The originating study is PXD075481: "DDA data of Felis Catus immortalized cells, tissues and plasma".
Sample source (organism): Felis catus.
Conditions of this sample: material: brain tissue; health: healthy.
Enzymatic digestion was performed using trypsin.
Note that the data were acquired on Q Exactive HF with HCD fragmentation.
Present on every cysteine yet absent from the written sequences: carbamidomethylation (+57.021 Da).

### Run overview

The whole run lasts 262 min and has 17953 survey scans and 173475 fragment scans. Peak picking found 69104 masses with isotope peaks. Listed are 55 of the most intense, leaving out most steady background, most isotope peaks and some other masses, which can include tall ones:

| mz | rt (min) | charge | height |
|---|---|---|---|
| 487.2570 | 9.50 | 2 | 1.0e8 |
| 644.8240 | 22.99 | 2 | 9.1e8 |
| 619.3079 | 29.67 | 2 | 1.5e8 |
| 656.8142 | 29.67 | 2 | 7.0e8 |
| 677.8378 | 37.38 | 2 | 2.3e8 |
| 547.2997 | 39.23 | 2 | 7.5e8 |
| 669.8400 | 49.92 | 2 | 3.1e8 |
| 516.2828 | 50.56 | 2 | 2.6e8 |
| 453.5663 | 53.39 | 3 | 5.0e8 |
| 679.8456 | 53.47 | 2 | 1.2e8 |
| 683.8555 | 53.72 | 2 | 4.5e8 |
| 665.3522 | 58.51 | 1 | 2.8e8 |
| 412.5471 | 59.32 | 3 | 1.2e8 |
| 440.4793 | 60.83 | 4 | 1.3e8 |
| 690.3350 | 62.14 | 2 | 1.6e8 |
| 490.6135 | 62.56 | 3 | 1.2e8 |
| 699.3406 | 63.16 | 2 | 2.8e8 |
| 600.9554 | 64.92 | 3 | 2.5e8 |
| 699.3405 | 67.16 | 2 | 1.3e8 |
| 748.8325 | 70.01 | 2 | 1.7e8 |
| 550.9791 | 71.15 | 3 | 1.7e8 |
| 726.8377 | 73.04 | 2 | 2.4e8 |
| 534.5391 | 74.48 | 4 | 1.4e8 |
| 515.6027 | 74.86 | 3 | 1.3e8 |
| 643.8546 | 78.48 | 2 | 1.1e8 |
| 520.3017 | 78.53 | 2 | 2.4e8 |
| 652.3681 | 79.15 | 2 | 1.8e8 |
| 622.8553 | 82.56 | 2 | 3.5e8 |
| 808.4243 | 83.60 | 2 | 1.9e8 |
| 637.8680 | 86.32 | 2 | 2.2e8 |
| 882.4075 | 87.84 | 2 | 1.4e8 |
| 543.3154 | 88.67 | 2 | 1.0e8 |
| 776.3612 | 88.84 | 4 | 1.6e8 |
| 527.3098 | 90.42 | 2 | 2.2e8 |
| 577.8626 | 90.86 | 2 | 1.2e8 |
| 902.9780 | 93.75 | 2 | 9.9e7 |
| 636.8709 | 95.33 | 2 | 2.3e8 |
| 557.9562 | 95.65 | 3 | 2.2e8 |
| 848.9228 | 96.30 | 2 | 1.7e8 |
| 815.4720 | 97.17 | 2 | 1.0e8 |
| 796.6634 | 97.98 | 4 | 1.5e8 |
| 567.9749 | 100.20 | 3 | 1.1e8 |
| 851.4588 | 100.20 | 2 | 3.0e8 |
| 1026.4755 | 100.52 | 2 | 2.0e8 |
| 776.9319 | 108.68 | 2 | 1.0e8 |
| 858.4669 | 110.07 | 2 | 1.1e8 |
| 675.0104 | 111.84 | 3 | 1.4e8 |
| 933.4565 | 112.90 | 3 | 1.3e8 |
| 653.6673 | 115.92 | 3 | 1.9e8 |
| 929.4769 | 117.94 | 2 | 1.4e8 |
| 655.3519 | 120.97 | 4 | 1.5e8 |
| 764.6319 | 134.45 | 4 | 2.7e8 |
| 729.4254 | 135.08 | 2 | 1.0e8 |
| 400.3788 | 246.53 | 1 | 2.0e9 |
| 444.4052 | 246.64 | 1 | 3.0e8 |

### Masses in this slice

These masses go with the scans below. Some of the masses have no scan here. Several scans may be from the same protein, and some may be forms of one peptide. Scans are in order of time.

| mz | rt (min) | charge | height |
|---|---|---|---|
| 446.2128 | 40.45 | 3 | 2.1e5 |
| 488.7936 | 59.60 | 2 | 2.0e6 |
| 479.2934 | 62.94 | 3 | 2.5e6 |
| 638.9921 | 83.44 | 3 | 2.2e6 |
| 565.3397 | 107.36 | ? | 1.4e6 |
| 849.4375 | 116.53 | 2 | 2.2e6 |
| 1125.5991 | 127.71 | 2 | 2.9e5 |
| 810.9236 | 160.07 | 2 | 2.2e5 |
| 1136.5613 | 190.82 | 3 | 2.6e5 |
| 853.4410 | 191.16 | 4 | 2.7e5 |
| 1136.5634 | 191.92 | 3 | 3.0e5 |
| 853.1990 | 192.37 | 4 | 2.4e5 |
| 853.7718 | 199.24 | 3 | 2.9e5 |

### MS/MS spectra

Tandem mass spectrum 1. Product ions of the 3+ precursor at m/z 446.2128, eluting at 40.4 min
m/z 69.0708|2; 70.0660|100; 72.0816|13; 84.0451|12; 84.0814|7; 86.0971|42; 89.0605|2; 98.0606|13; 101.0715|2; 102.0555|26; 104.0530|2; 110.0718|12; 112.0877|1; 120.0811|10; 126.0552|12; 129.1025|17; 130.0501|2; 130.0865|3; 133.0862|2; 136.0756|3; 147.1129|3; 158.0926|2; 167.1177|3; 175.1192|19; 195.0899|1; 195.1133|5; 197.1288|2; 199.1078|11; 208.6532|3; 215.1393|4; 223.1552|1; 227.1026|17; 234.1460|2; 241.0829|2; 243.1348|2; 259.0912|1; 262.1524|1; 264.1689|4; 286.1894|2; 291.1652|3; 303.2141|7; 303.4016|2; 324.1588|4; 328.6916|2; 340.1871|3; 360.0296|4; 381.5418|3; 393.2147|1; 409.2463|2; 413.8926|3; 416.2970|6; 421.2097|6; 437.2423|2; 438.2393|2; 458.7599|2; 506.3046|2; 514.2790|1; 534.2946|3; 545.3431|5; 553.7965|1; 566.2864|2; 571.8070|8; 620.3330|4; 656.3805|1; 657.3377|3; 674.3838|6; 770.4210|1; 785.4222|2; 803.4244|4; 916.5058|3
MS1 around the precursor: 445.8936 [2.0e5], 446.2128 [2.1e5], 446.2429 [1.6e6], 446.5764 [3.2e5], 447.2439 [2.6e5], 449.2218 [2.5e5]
Interpreted peaks: y1 = 147.11, y2 = 303.21, y3 = 416.30, y3 2+ = 208.65, y4 = 545.34, y5 = 674.38, y1-H2O = 129.10, y1-NH3 = 130.09, y2-NH3 = 286.19, y4-H2O 2+ = 264.17, y5-H2O 2+ = 328.69, imm(E-H2O) = 84.05, imm(K-NH3) = 84.08, imm(L/I) = 86.10, imm(E) = 102.06, imm(H) = 110.07, imm(R-NH3) = 112.09
Leading candidate: HHCDLEELRK
Estimated confidence: 90%
Also possible: none close
From: SKI/SNO/DAC domain-containing protein (SKIDA1, A0ABI7YD92)

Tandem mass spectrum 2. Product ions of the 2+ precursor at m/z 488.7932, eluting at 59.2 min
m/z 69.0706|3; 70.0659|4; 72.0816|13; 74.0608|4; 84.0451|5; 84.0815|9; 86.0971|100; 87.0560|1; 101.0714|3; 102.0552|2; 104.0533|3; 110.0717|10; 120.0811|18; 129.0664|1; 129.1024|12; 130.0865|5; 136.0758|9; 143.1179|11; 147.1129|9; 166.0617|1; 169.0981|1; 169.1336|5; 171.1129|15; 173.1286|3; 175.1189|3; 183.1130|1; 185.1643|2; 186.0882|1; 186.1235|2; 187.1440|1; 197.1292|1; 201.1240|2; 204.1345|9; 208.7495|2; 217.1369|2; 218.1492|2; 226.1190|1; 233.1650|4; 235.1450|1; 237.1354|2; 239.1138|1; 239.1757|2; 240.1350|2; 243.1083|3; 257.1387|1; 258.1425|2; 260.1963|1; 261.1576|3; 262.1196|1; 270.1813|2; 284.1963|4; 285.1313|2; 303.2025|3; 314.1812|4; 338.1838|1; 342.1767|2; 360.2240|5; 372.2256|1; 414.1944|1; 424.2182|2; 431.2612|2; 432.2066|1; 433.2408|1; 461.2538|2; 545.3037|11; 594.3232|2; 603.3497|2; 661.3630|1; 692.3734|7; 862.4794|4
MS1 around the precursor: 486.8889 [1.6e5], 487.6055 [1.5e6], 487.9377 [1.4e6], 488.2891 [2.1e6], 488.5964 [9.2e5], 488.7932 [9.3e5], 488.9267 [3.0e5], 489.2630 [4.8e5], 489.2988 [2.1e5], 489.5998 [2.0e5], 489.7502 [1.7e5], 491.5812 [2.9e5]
Interpreted peaks: y1 = 147.11, y2 = 261.16, y3 = 424.22, y5 = 594.32, b2 = 171.11, b3 = 270.18, y1-H2O = 129.10, y1-NH3 = 130.09, a2 = 143.12, int LGI = 284.20, imm(V) = 72.08, imm(K-NH3) = 84.08, imm(L/I) = 86.10, imm(N) = 87.06, imm(Y) = 136.08
Leading candidate: GLVLGIYNK
Estimated confidence: 98%
Also possible: none close
From: Cytosol aminopeptidase (LAP3, A0ABI7ZES9)

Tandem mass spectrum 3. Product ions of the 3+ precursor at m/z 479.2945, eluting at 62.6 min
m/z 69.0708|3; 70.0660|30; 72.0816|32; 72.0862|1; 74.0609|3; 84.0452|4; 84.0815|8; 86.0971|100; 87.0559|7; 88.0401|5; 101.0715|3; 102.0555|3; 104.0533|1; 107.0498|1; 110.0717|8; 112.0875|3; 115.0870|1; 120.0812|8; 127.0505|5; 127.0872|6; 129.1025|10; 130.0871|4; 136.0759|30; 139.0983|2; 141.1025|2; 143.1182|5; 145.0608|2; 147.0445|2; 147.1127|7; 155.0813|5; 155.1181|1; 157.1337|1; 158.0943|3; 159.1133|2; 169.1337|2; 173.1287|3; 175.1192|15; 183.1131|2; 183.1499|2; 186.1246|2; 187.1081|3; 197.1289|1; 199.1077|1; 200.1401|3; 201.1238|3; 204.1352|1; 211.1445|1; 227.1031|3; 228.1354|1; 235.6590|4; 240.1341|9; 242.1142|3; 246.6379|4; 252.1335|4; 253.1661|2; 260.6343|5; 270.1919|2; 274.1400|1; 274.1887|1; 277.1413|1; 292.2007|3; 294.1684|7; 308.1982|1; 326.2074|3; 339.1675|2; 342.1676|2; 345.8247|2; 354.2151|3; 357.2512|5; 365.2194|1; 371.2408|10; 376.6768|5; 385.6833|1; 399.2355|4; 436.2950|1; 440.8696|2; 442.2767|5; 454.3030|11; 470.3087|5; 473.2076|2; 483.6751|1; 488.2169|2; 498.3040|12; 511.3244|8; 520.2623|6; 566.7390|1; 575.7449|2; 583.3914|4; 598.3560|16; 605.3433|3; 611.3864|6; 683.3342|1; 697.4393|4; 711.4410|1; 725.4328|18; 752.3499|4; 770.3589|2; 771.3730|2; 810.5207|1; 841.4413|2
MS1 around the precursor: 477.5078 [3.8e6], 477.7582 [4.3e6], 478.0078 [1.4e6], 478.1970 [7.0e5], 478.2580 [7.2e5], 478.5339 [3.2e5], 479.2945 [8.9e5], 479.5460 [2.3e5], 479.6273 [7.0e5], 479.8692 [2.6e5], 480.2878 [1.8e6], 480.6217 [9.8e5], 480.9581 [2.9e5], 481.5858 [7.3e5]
Interpreted peaks: y1 = 147.11, y1 2+ = 74.06, y3 = 357.25, y4 = 454.30, y5 = 511.32, y6 = 598.36, y7 = 711.44, b2 = 270.19, b3 = 399.24, b4 = 498.30, b5 = 611.39, b6 = 725.43, y1-H2O = 129.10, y1-NH3 = 130.09, y4-H2O = 436.30, b2-NH3 = 253.17, b2-NH3 2+ = 127.09, b6-H2O 2+ = 354.22, a3 = 371.24, a4 = 470.31, a5 = 583.39, a6 = 697.44, int SG-H2O = 127.05, int SG = 145.06, int GP = 155.08, int IS-CO = 173.13, int IS-H2O = 183.11, int PL-CO = 183.15, int LN-CO = 200.14, int IS = 201.12, int PL = 211.14, int LN = 228.14, int SGP = 242.11, int GPP = 252.13, int PPL = 308.20, int SGPP = 339.17, int GPPL = 365.22, imm(P) = 70.07, imm(V) = 72.08, imm(E-H2O) = 84.05, imm(K-NH3) = 84.08, imm(L/I) = 86.10, imm(N) = 87.06, imm(E) = 102.06, imm(R-NH3) = 112.09
Leading candidate: LREVLNISGPPLK
Estimated confidence: 99%
Also possible: none close
From: Cytosol aminopeptidase (LAP3, A0ABI7ZES9)

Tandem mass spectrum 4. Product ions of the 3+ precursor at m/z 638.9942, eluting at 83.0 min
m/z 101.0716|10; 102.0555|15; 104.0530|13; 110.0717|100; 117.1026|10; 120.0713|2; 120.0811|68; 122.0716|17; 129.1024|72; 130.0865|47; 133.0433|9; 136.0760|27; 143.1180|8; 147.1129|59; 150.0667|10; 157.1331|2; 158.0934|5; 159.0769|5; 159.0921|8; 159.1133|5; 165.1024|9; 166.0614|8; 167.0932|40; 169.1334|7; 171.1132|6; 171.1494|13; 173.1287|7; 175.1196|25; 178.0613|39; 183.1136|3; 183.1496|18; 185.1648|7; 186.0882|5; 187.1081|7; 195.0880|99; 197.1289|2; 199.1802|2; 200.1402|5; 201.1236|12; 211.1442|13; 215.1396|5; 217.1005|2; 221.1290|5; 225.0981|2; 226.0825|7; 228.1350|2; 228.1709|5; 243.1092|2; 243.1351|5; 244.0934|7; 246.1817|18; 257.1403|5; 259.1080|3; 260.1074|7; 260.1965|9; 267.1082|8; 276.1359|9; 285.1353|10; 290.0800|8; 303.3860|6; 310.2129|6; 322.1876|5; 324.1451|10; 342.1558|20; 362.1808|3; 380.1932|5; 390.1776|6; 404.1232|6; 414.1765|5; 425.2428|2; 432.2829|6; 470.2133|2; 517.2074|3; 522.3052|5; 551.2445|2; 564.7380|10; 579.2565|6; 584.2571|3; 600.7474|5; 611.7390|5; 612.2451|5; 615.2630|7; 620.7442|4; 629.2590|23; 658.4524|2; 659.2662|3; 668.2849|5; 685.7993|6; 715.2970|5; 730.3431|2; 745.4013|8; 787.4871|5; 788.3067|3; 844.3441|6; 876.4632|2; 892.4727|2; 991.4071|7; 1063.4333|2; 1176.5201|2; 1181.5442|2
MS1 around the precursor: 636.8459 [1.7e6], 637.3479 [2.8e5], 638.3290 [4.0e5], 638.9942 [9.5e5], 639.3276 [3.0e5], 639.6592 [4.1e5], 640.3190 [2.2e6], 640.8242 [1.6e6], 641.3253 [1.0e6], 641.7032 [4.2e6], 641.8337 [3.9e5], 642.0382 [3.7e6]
Interpreted peaks: y1 = 147.11, y2 = 246.18, y3 2+ = 173.13, y4 = 432.28, y6 = 658.45, y7 = 787.49, b2 = 195.09, b3 = 342.16, b4 = 470.21, b5 = 584.26, b6 = 715.30, b7 = 844.34, b8 = 991.41, b9 2+ = 564.74, b10 2+ = 629.26, b11 2+ = 685.80, y1-H2O = 129.10, y1-NH3 = 130.09, y2-H2O = 228.17, b3-H2O = 324.15, b10-NH3 2+ = 620.74, a2 = 167.09, int SV-CO = 159.11, int IS-H2O = 183.11, int SV = 187.11, int IS = 201.12, int EL-CO = 215.14, int QN = 243.11, int EL = 243.14, int HF-CO = 257.14, int HE = 267.11, int FQ = 276.14, int HF = 285.14, int HEL-H2O = 362.18, int HEL = 380.19, int FQN = 390.18, int EFH = 414.18, imm(Q) = 101.07, imm(E) = 102.06, imm(M) = 104.05, imm(H) = 110.07, imm(F) = 120.08
Leading candidate: GHFQNMEFHELISVVK
Estimated confidence: 99%
Also possible: none close
From: RB binding protein 9, serine hydrolase (RBBP9, A0ABI7VWF2)

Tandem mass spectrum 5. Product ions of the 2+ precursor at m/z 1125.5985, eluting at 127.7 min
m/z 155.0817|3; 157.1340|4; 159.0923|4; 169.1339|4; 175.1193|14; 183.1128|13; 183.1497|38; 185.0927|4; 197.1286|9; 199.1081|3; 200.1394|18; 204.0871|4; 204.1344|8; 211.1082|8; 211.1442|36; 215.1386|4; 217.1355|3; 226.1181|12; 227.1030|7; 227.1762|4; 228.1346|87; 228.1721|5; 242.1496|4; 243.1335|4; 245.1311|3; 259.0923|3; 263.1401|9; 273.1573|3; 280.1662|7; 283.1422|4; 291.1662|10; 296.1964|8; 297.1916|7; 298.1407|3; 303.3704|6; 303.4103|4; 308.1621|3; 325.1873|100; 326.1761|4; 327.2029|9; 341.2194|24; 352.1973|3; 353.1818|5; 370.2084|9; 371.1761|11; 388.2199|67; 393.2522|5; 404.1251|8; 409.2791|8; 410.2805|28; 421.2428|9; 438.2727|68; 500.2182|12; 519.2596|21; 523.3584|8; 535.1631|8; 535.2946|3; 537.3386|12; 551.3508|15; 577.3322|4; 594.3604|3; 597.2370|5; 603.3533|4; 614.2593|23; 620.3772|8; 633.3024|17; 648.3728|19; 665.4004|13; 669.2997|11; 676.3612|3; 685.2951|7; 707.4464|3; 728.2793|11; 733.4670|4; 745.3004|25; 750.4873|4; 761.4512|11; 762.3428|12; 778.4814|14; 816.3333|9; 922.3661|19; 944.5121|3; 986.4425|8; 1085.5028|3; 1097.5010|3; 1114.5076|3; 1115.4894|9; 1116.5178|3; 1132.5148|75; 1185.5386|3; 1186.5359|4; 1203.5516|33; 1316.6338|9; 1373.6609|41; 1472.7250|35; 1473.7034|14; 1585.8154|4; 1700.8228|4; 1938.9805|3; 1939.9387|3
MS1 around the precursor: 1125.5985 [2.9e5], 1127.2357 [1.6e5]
Interpreted peaks: y2 = 204.13, y3 = 291.17, y4 = 388.22, y5 = 519.26, y6 = 633.30, y7 = 762.34, y10 = 1132.51, y11 = 1203.55, y12 = 1316.63, y13 = 1373.66, y14 = 1472.73, y15 = 1585.82, b2 = 228.13, b3 = 341.22, b4 = 438.27, b5 = 551.35, b6 = 665.40, b7 = 778.48, y3-H2O = 273.16, y4-H2O = 370.21, y10-H2O = 1114.51, y10-NH3 = 1115.49, y11-H2O = 1185.54, b2-NH3 = 211.11, b4-NH3 = 421.24, b6-NH3 = 648.37, b7-NH3 = 761.45, a2 = 200.14, a5 = 523.36, a7 = 750.49, int LP-CO = 183.15, int PS = 185.09, int LP = 211.14, int GLA = 242.15, int NLP = 325.19, int NIV = 327.20, int PLC = 371.18, int CEN = 404.13, int PLCE = 500.22, int CENM = 535.16, int PINIV = 537.34, int PINIVG = 594.36, int PLCEN = 614.26, int PLCENM = 745.30, y11-H2O 13C = 1186.54
Leading candidate: LNLPINIVGLAPLCENMPSGK
Estimated confidence: 99%
Also possible: none close
From: Cytosol aminopeptidase (LAP3, A0ABI7ZES9)

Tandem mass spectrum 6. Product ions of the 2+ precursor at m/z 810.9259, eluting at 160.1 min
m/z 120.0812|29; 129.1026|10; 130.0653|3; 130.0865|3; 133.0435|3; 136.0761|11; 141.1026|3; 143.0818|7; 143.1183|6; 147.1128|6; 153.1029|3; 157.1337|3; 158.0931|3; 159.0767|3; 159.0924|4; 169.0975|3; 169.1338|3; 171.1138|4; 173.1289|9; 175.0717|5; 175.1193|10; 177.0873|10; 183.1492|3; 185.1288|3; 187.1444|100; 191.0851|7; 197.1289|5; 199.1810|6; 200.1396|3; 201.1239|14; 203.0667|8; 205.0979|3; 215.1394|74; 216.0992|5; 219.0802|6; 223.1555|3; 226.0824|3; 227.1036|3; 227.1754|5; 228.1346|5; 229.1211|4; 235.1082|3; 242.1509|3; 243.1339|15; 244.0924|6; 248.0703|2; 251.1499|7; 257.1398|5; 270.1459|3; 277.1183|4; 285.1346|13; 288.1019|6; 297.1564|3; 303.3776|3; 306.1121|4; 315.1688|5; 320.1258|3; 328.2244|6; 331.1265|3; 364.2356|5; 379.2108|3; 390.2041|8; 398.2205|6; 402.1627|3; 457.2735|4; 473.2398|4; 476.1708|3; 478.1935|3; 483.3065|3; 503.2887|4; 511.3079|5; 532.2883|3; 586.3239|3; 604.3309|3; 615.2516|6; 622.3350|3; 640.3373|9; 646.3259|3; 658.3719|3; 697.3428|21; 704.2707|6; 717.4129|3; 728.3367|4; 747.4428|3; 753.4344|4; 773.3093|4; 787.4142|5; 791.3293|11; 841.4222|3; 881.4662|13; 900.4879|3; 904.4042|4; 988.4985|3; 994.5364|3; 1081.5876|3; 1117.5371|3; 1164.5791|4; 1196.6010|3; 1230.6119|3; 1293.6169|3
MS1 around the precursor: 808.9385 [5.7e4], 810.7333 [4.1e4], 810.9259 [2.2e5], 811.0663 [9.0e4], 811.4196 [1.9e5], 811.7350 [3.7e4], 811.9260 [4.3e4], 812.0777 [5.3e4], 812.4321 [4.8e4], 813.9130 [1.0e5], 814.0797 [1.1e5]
Interpreted peaks: y2 = 177.09, y7 = 791.33, y8 = 904.40, y10 = 1164.58, y11 = 1293.62, b2 = 215.14, b3 = 328.22, b4 = 457.27, b5 = 604.33, b6 = 717.41, y2-H2O = 159.08, y4-H2O = 402.16, y7-H2O = 773.31, b2-H2O = 197.13, b5-H2O = 586.32, a2 = 187.14, int SQD = 331.13, int LLH = 364.24, int IEF = 390.20, int LHF = 398.22, int FSQD = 478.19, int LIEF = 503.29, imm(F) = 120.08
Leading candidate: TLIEFLLHFSQDSA
Estimated confidence: 99%
Also possible: none close
From: Cytosol aminopeptidase (LAP3, A0ABI7ZES9)

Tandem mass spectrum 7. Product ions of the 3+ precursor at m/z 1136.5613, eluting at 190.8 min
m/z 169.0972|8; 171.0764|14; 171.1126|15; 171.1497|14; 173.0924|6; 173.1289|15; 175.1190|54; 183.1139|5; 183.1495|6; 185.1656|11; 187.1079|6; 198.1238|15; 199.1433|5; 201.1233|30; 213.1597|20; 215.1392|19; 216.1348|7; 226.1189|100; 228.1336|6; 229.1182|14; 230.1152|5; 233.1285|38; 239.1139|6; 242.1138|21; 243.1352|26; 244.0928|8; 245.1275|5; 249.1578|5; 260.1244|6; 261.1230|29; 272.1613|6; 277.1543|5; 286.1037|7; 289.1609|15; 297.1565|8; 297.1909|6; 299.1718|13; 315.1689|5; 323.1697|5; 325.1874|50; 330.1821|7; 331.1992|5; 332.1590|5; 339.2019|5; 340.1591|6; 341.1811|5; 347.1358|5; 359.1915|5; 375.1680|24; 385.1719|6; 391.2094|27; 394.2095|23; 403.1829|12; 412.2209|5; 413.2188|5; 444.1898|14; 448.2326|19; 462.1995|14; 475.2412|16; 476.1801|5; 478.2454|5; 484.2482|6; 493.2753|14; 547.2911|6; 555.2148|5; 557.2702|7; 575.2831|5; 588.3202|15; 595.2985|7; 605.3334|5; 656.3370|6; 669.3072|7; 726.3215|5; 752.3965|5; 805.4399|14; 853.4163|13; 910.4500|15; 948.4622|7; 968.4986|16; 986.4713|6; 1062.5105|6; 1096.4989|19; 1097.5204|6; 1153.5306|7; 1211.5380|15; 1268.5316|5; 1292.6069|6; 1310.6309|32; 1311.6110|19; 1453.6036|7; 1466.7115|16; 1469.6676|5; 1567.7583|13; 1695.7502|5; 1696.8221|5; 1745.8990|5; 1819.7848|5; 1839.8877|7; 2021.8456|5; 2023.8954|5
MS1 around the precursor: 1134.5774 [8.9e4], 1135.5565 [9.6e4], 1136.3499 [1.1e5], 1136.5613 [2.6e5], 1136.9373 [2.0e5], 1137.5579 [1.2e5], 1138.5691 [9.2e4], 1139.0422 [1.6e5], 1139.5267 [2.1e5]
Interpreted peaks: y1 = 175.12, y2 = 289.16, y3 = 475.24, y4 = 588.32, y7 = 948.46, y8 = 1062.51, y10 = 1310.63, y12 = 1466.71, y13 = 1567.76, y17 = 1839.89, b2 = 213.16, y10-H2O = 1292.61, a2 = 185.17
Leading candidate: VIINAATLTGAMDIALGSGATGVFTNSSWLWNR
Estimated confidence: 90%
Also possible: none close
From: Cytosol aminopeptidase (LAP3, A0ABI7ZES9)

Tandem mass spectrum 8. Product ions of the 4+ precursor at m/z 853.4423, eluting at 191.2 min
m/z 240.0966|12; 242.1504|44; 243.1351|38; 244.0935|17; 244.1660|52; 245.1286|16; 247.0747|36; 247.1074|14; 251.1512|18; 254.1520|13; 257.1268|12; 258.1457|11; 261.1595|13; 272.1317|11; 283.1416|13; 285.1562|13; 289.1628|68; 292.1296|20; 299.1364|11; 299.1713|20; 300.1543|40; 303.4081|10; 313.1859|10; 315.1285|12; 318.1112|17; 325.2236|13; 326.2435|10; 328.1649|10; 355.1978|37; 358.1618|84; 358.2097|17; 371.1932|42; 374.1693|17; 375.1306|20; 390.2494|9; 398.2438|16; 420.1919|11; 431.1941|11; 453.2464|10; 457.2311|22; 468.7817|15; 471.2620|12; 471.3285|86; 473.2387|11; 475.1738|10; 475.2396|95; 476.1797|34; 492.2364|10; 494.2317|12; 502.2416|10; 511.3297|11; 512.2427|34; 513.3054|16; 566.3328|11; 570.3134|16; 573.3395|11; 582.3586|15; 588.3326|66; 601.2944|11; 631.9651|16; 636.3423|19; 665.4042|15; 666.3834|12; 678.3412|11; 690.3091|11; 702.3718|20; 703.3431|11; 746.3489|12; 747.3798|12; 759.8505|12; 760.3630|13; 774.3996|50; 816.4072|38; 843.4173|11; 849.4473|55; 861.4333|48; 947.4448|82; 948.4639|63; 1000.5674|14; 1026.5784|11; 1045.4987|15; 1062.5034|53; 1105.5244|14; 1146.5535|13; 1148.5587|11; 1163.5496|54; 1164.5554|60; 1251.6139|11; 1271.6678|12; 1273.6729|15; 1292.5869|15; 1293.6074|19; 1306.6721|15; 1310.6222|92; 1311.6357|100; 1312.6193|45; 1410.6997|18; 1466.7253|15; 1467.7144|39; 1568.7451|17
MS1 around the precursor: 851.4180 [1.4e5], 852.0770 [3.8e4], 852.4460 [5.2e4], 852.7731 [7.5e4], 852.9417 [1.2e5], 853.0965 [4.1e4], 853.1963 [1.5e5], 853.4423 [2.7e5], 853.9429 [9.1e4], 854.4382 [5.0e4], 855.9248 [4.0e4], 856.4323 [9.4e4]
Interpreted peaks: y2 = 289.16, y3 = 475.24, y4 = 588.33, y5 = 774.40, y6 = 861.43, y7 = 948.46, y8 = 1062.50, y9 = 1163.55, y10 = 1310.62, y12 = 1466.73, b3 = 326.24, b5 = 511.33, b6 = 582.36, b13 = 1271.67, y2-NH3 = 272.13, y3-H2O = 457.23, y4-H2O = 570.31, y6-H2O = 843.42, y8-NH3 = 1045.50, y9-NH3 = 1146.55, y10-NH3 = 1293.61, b7-H2O = 665.40, b7-NH3 = 666.38, int ALG = 242.15, int LGS = 258.15, int INA = 299.17, int DIA = 300.15, int AMD = 318.11, int GAMD = 375.13, int AMDI = 431.19, y9 13C = 1164.56, y10 13C = 1311.64
Leading candidate: VIINAATLTGAMDIALGSGATGVFTNSSWLWNR as its M+3 isotope
Estimated confidence: 90%
Also possible: none close
From: Cytosol aminopeptidase (LAP3, A0ABI7ZES9)

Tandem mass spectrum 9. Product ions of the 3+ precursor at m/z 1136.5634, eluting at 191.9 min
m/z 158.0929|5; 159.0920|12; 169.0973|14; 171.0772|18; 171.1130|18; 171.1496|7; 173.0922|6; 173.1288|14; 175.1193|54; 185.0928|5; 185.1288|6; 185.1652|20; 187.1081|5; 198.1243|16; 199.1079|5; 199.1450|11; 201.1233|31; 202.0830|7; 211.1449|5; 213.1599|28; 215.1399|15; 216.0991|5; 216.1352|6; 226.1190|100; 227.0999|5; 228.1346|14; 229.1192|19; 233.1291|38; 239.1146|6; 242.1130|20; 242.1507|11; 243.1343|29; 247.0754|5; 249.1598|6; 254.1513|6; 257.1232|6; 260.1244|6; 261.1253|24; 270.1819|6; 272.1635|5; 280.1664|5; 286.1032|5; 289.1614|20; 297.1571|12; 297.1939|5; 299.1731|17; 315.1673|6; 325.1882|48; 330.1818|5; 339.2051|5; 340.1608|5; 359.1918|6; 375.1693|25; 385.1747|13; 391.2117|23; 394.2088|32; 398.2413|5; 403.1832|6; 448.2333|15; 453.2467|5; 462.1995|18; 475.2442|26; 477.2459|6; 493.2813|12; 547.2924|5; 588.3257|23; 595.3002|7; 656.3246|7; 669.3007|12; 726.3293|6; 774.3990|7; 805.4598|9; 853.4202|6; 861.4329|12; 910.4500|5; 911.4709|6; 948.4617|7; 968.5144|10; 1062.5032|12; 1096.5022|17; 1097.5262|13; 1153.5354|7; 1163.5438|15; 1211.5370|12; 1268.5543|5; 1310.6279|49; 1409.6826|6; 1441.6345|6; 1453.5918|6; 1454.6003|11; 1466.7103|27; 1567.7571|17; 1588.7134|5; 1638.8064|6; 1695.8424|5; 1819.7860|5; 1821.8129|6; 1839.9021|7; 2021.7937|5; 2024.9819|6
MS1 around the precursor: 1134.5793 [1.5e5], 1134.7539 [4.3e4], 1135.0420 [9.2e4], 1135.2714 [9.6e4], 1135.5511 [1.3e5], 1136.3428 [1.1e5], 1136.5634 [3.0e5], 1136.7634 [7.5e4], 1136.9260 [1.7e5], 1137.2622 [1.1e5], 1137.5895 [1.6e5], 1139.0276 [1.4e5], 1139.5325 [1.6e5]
Same precursor as scan 7. Recurring here: that scan's y3, y4, y7, y8, y10, y12, y13 and y17.
Interpreted peaks: y1 = 175.12, y2 = 289.16, y3 = 475.24, y4 = 588.33, y5 = 774.40, y6 = 861.43, y7 = 948.46, y8 = 1062.50, y9 = 1163.54, y10 = 1310.63, y11 = 1409.68, y12 = 1466.71, y13 = 1567.76, y14 = 1638.81, y15 = 1695.84, y17 = 1839.90, b2 = 213.16, y1-NH3 = 158.09, a2 = 185.17, int GSG = 202.08, int SGA = 216.10, int ALG = 242.15, int NAA = 257.12, int INA = 299.17, int LGSG = 315.17, imm(W) = 159.09
Leading candidate: VIINAATLTGAMDIALGSGATGVFTNSSWLWNR
Estimated confidence: 90%
Also possible: none close
From: Cytosol aminopeptidase (LAP3, A0ABI7ZES9)

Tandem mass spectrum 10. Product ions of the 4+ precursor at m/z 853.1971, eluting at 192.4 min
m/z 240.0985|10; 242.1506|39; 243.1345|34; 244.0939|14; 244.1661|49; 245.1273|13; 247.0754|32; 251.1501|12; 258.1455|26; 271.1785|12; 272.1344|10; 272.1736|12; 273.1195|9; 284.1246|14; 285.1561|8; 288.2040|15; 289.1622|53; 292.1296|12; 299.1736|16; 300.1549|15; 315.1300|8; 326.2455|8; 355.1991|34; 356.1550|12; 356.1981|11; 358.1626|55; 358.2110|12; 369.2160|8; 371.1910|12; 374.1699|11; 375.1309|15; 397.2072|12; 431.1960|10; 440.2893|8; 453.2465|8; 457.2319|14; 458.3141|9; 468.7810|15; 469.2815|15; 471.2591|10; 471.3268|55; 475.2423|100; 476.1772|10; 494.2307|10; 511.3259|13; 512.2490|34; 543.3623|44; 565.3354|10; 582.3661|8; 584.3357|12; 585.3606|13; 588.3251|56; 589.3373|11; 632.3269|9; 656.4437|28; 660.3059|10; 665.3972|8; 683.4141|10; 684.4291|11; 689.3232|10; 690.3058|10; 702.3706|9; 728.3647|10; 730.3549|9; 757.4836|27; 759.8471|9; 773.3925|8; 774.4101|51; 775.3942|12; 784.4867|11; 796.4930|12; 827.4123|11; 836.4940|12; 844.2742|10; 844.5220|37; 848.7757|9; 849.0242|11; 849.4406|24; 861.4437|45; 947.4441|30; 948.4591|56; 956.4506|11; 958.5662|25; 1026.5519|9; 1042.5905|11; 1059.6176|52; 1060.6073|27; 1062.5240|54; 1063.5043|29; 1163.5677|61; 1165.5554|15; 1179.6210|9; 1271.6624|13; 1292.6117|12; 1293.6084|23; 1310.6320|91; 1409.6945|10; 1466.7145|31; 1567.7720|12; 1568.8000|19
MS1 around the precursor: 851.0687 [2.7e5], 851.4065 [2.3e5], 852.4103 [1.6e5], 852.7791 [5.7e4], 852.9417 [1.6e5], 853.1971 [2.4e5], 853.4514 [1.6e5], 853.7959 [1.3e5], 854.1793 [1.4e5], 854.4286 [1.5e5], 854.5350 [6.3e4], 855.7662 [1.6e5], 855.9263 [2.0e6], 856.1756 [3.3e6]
Interpreted peaks: y2 = 289.16, y3 = 475.24, y4 = 588.33, y5 = 774.41, y6 = 861.44, y7 = 948.46, y8 = 1062.52, y9 = 1163.57, y10 = 1310.63, y11 = 1409.69, y12 = 1466.71, y13 = 1567.77, b3 = 326.25, b4 = 440.29, b5 = 511.33, b6 = 582.37, b7 = 683.41, b8 = 796.49, b13 = 1271.66, y2-NH3 = 272.13, y3-H2O = 457.23, y10-H2O = 1292.61, y10-NH3 = 1293.61, y13-H2O 2+ = 775.39, b6-NH3 = 565.34, b7-H2O = 665.40, int ALG = 242.15, int LGS = 258.15, int GSGA = 273.12, int INA = 299.17, int DIA = 300.15, int AMDI = 431.20
Leading candidate: VIINAATLTGAMDIALGSGATGVFTNSSWLWNR as its M+2 isotope
Estimated confidence: 99%
Also possible: none close
From: Cytosol aminopeptidase (LAP3, A0ABI7ZES9)

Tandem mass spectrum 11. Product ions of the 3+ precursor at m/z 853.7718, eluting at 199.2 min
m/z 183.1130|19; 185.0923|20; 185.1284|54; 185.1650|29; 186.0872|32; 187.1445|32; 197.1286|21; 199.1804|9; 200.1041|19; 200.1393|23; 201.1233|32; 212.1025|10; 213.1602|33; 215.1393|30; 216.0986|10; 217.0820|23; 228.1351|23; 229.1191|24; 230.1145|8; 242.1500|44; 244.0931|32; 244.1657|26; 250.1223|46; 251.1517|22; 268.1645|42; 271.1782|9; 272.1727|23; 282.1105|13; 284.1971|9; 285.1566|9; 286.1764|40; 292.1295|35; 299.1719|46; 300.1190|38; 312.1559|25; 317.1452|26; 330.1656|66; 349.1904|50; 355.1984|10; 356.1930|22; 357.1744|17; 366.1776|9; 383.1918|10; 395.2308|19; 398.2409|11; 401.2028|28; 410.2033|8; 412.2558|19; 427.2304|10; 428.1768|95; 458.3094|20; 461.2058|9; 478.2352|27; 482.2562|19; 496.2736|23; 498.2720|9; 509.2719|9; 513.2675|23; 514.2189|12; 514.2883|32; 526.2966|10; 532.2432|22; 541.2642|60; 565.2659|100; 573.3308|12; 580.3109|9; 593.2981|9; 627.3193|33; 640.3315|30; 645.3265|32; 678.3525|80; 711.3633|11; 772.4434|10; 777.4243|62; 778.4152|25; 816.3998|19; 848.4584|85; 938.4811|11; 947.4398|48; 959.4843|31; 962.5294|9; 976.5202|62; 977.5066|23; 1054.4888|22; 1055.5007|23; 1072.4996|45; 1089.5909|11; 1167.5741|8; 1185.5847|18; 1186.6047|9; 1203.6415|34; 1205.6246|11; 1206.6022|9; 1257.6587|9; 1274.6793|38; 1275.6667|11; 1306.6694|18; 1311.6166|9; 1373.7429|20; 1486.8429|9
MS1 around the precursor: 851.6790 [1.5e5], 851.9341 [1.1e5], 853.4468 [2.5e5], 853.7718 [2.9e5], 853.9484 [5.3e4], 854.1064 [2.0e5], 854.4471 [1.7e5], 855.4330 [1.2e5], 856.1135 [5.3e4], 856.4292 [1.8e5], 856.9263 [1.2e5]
Interpreted peaks: y2 = 244.17, y5 = 526.30, y6 2+ = 299.17, b4 = 285.16, b5 = 356.19, b6 = 427.23, b7 = 498.27, y3-NH3 = 355.20, y5-NH3 = 509.27, y6-NH3 = 580.31, b14-H2O = 977.51
Leading candidate: AAAAAAAAAAAAAAAAAAYYQASAAGPQPK
Estimated confidence: 75%
Also possible: none close
From: SKI/SNO/DAC domain-containing protein (SKIDA1, A0ABI7YD92), if the peptide is right

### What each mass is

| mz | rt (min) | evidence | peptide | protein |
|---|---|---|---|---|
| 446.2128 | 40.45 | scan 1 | HHCDLEELRK | SKIDA1 |
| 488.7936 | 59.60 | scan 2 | GLVLGIYNK | LAP3 |
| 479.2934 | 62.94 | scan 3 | LREVLNISGPPLK | LAP3 |
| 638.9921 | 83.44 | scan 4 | GHFQNMEFHELISVVK | RBBP9 |
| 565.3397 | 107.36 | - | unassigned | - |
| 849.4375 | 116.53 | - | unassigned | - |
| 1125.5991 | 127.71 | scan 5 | LNLPINIVGLAPLCENMPSGK | LAP3 |
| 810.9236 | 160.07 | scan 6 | TLIEFLLHFSQDSA | LAP3 |
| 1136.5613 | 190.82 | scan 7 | VIINAATLTGAMDIALGSGATGVFTNSSWLWNR | LAP3 |
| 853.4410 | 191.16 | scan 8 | VIINAATLTGAMDIALGSGATGVFTNSSWLWNR as its M+3 isotope | LAP3 |
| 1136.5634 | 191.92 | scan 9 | VIINAATLTGAMDIALGSGATGVFTNSSWLWNR | LAP3 |
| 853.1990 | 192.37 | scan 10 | VIINAATLTGAMDIALGSGATGVFTNSSWLWNR as its M+2 isotope | LAP3 |
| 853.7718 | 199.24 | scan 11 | AAAAAAAAAAAAAAAAAAYYQASAAGPQPK (uncertain) | SKIDA1, if the peptide is right |

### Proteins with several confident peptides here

- Scans 2, 3, 5, 6, 7, 8, 9 and 10: 5 peptides of Cytosol aminopeptidase (LAP3, A0ABI7ZES9). These scans cover residues 35-43, 67-79, 340-360, 403-435 and 524-537 of its 537 residues.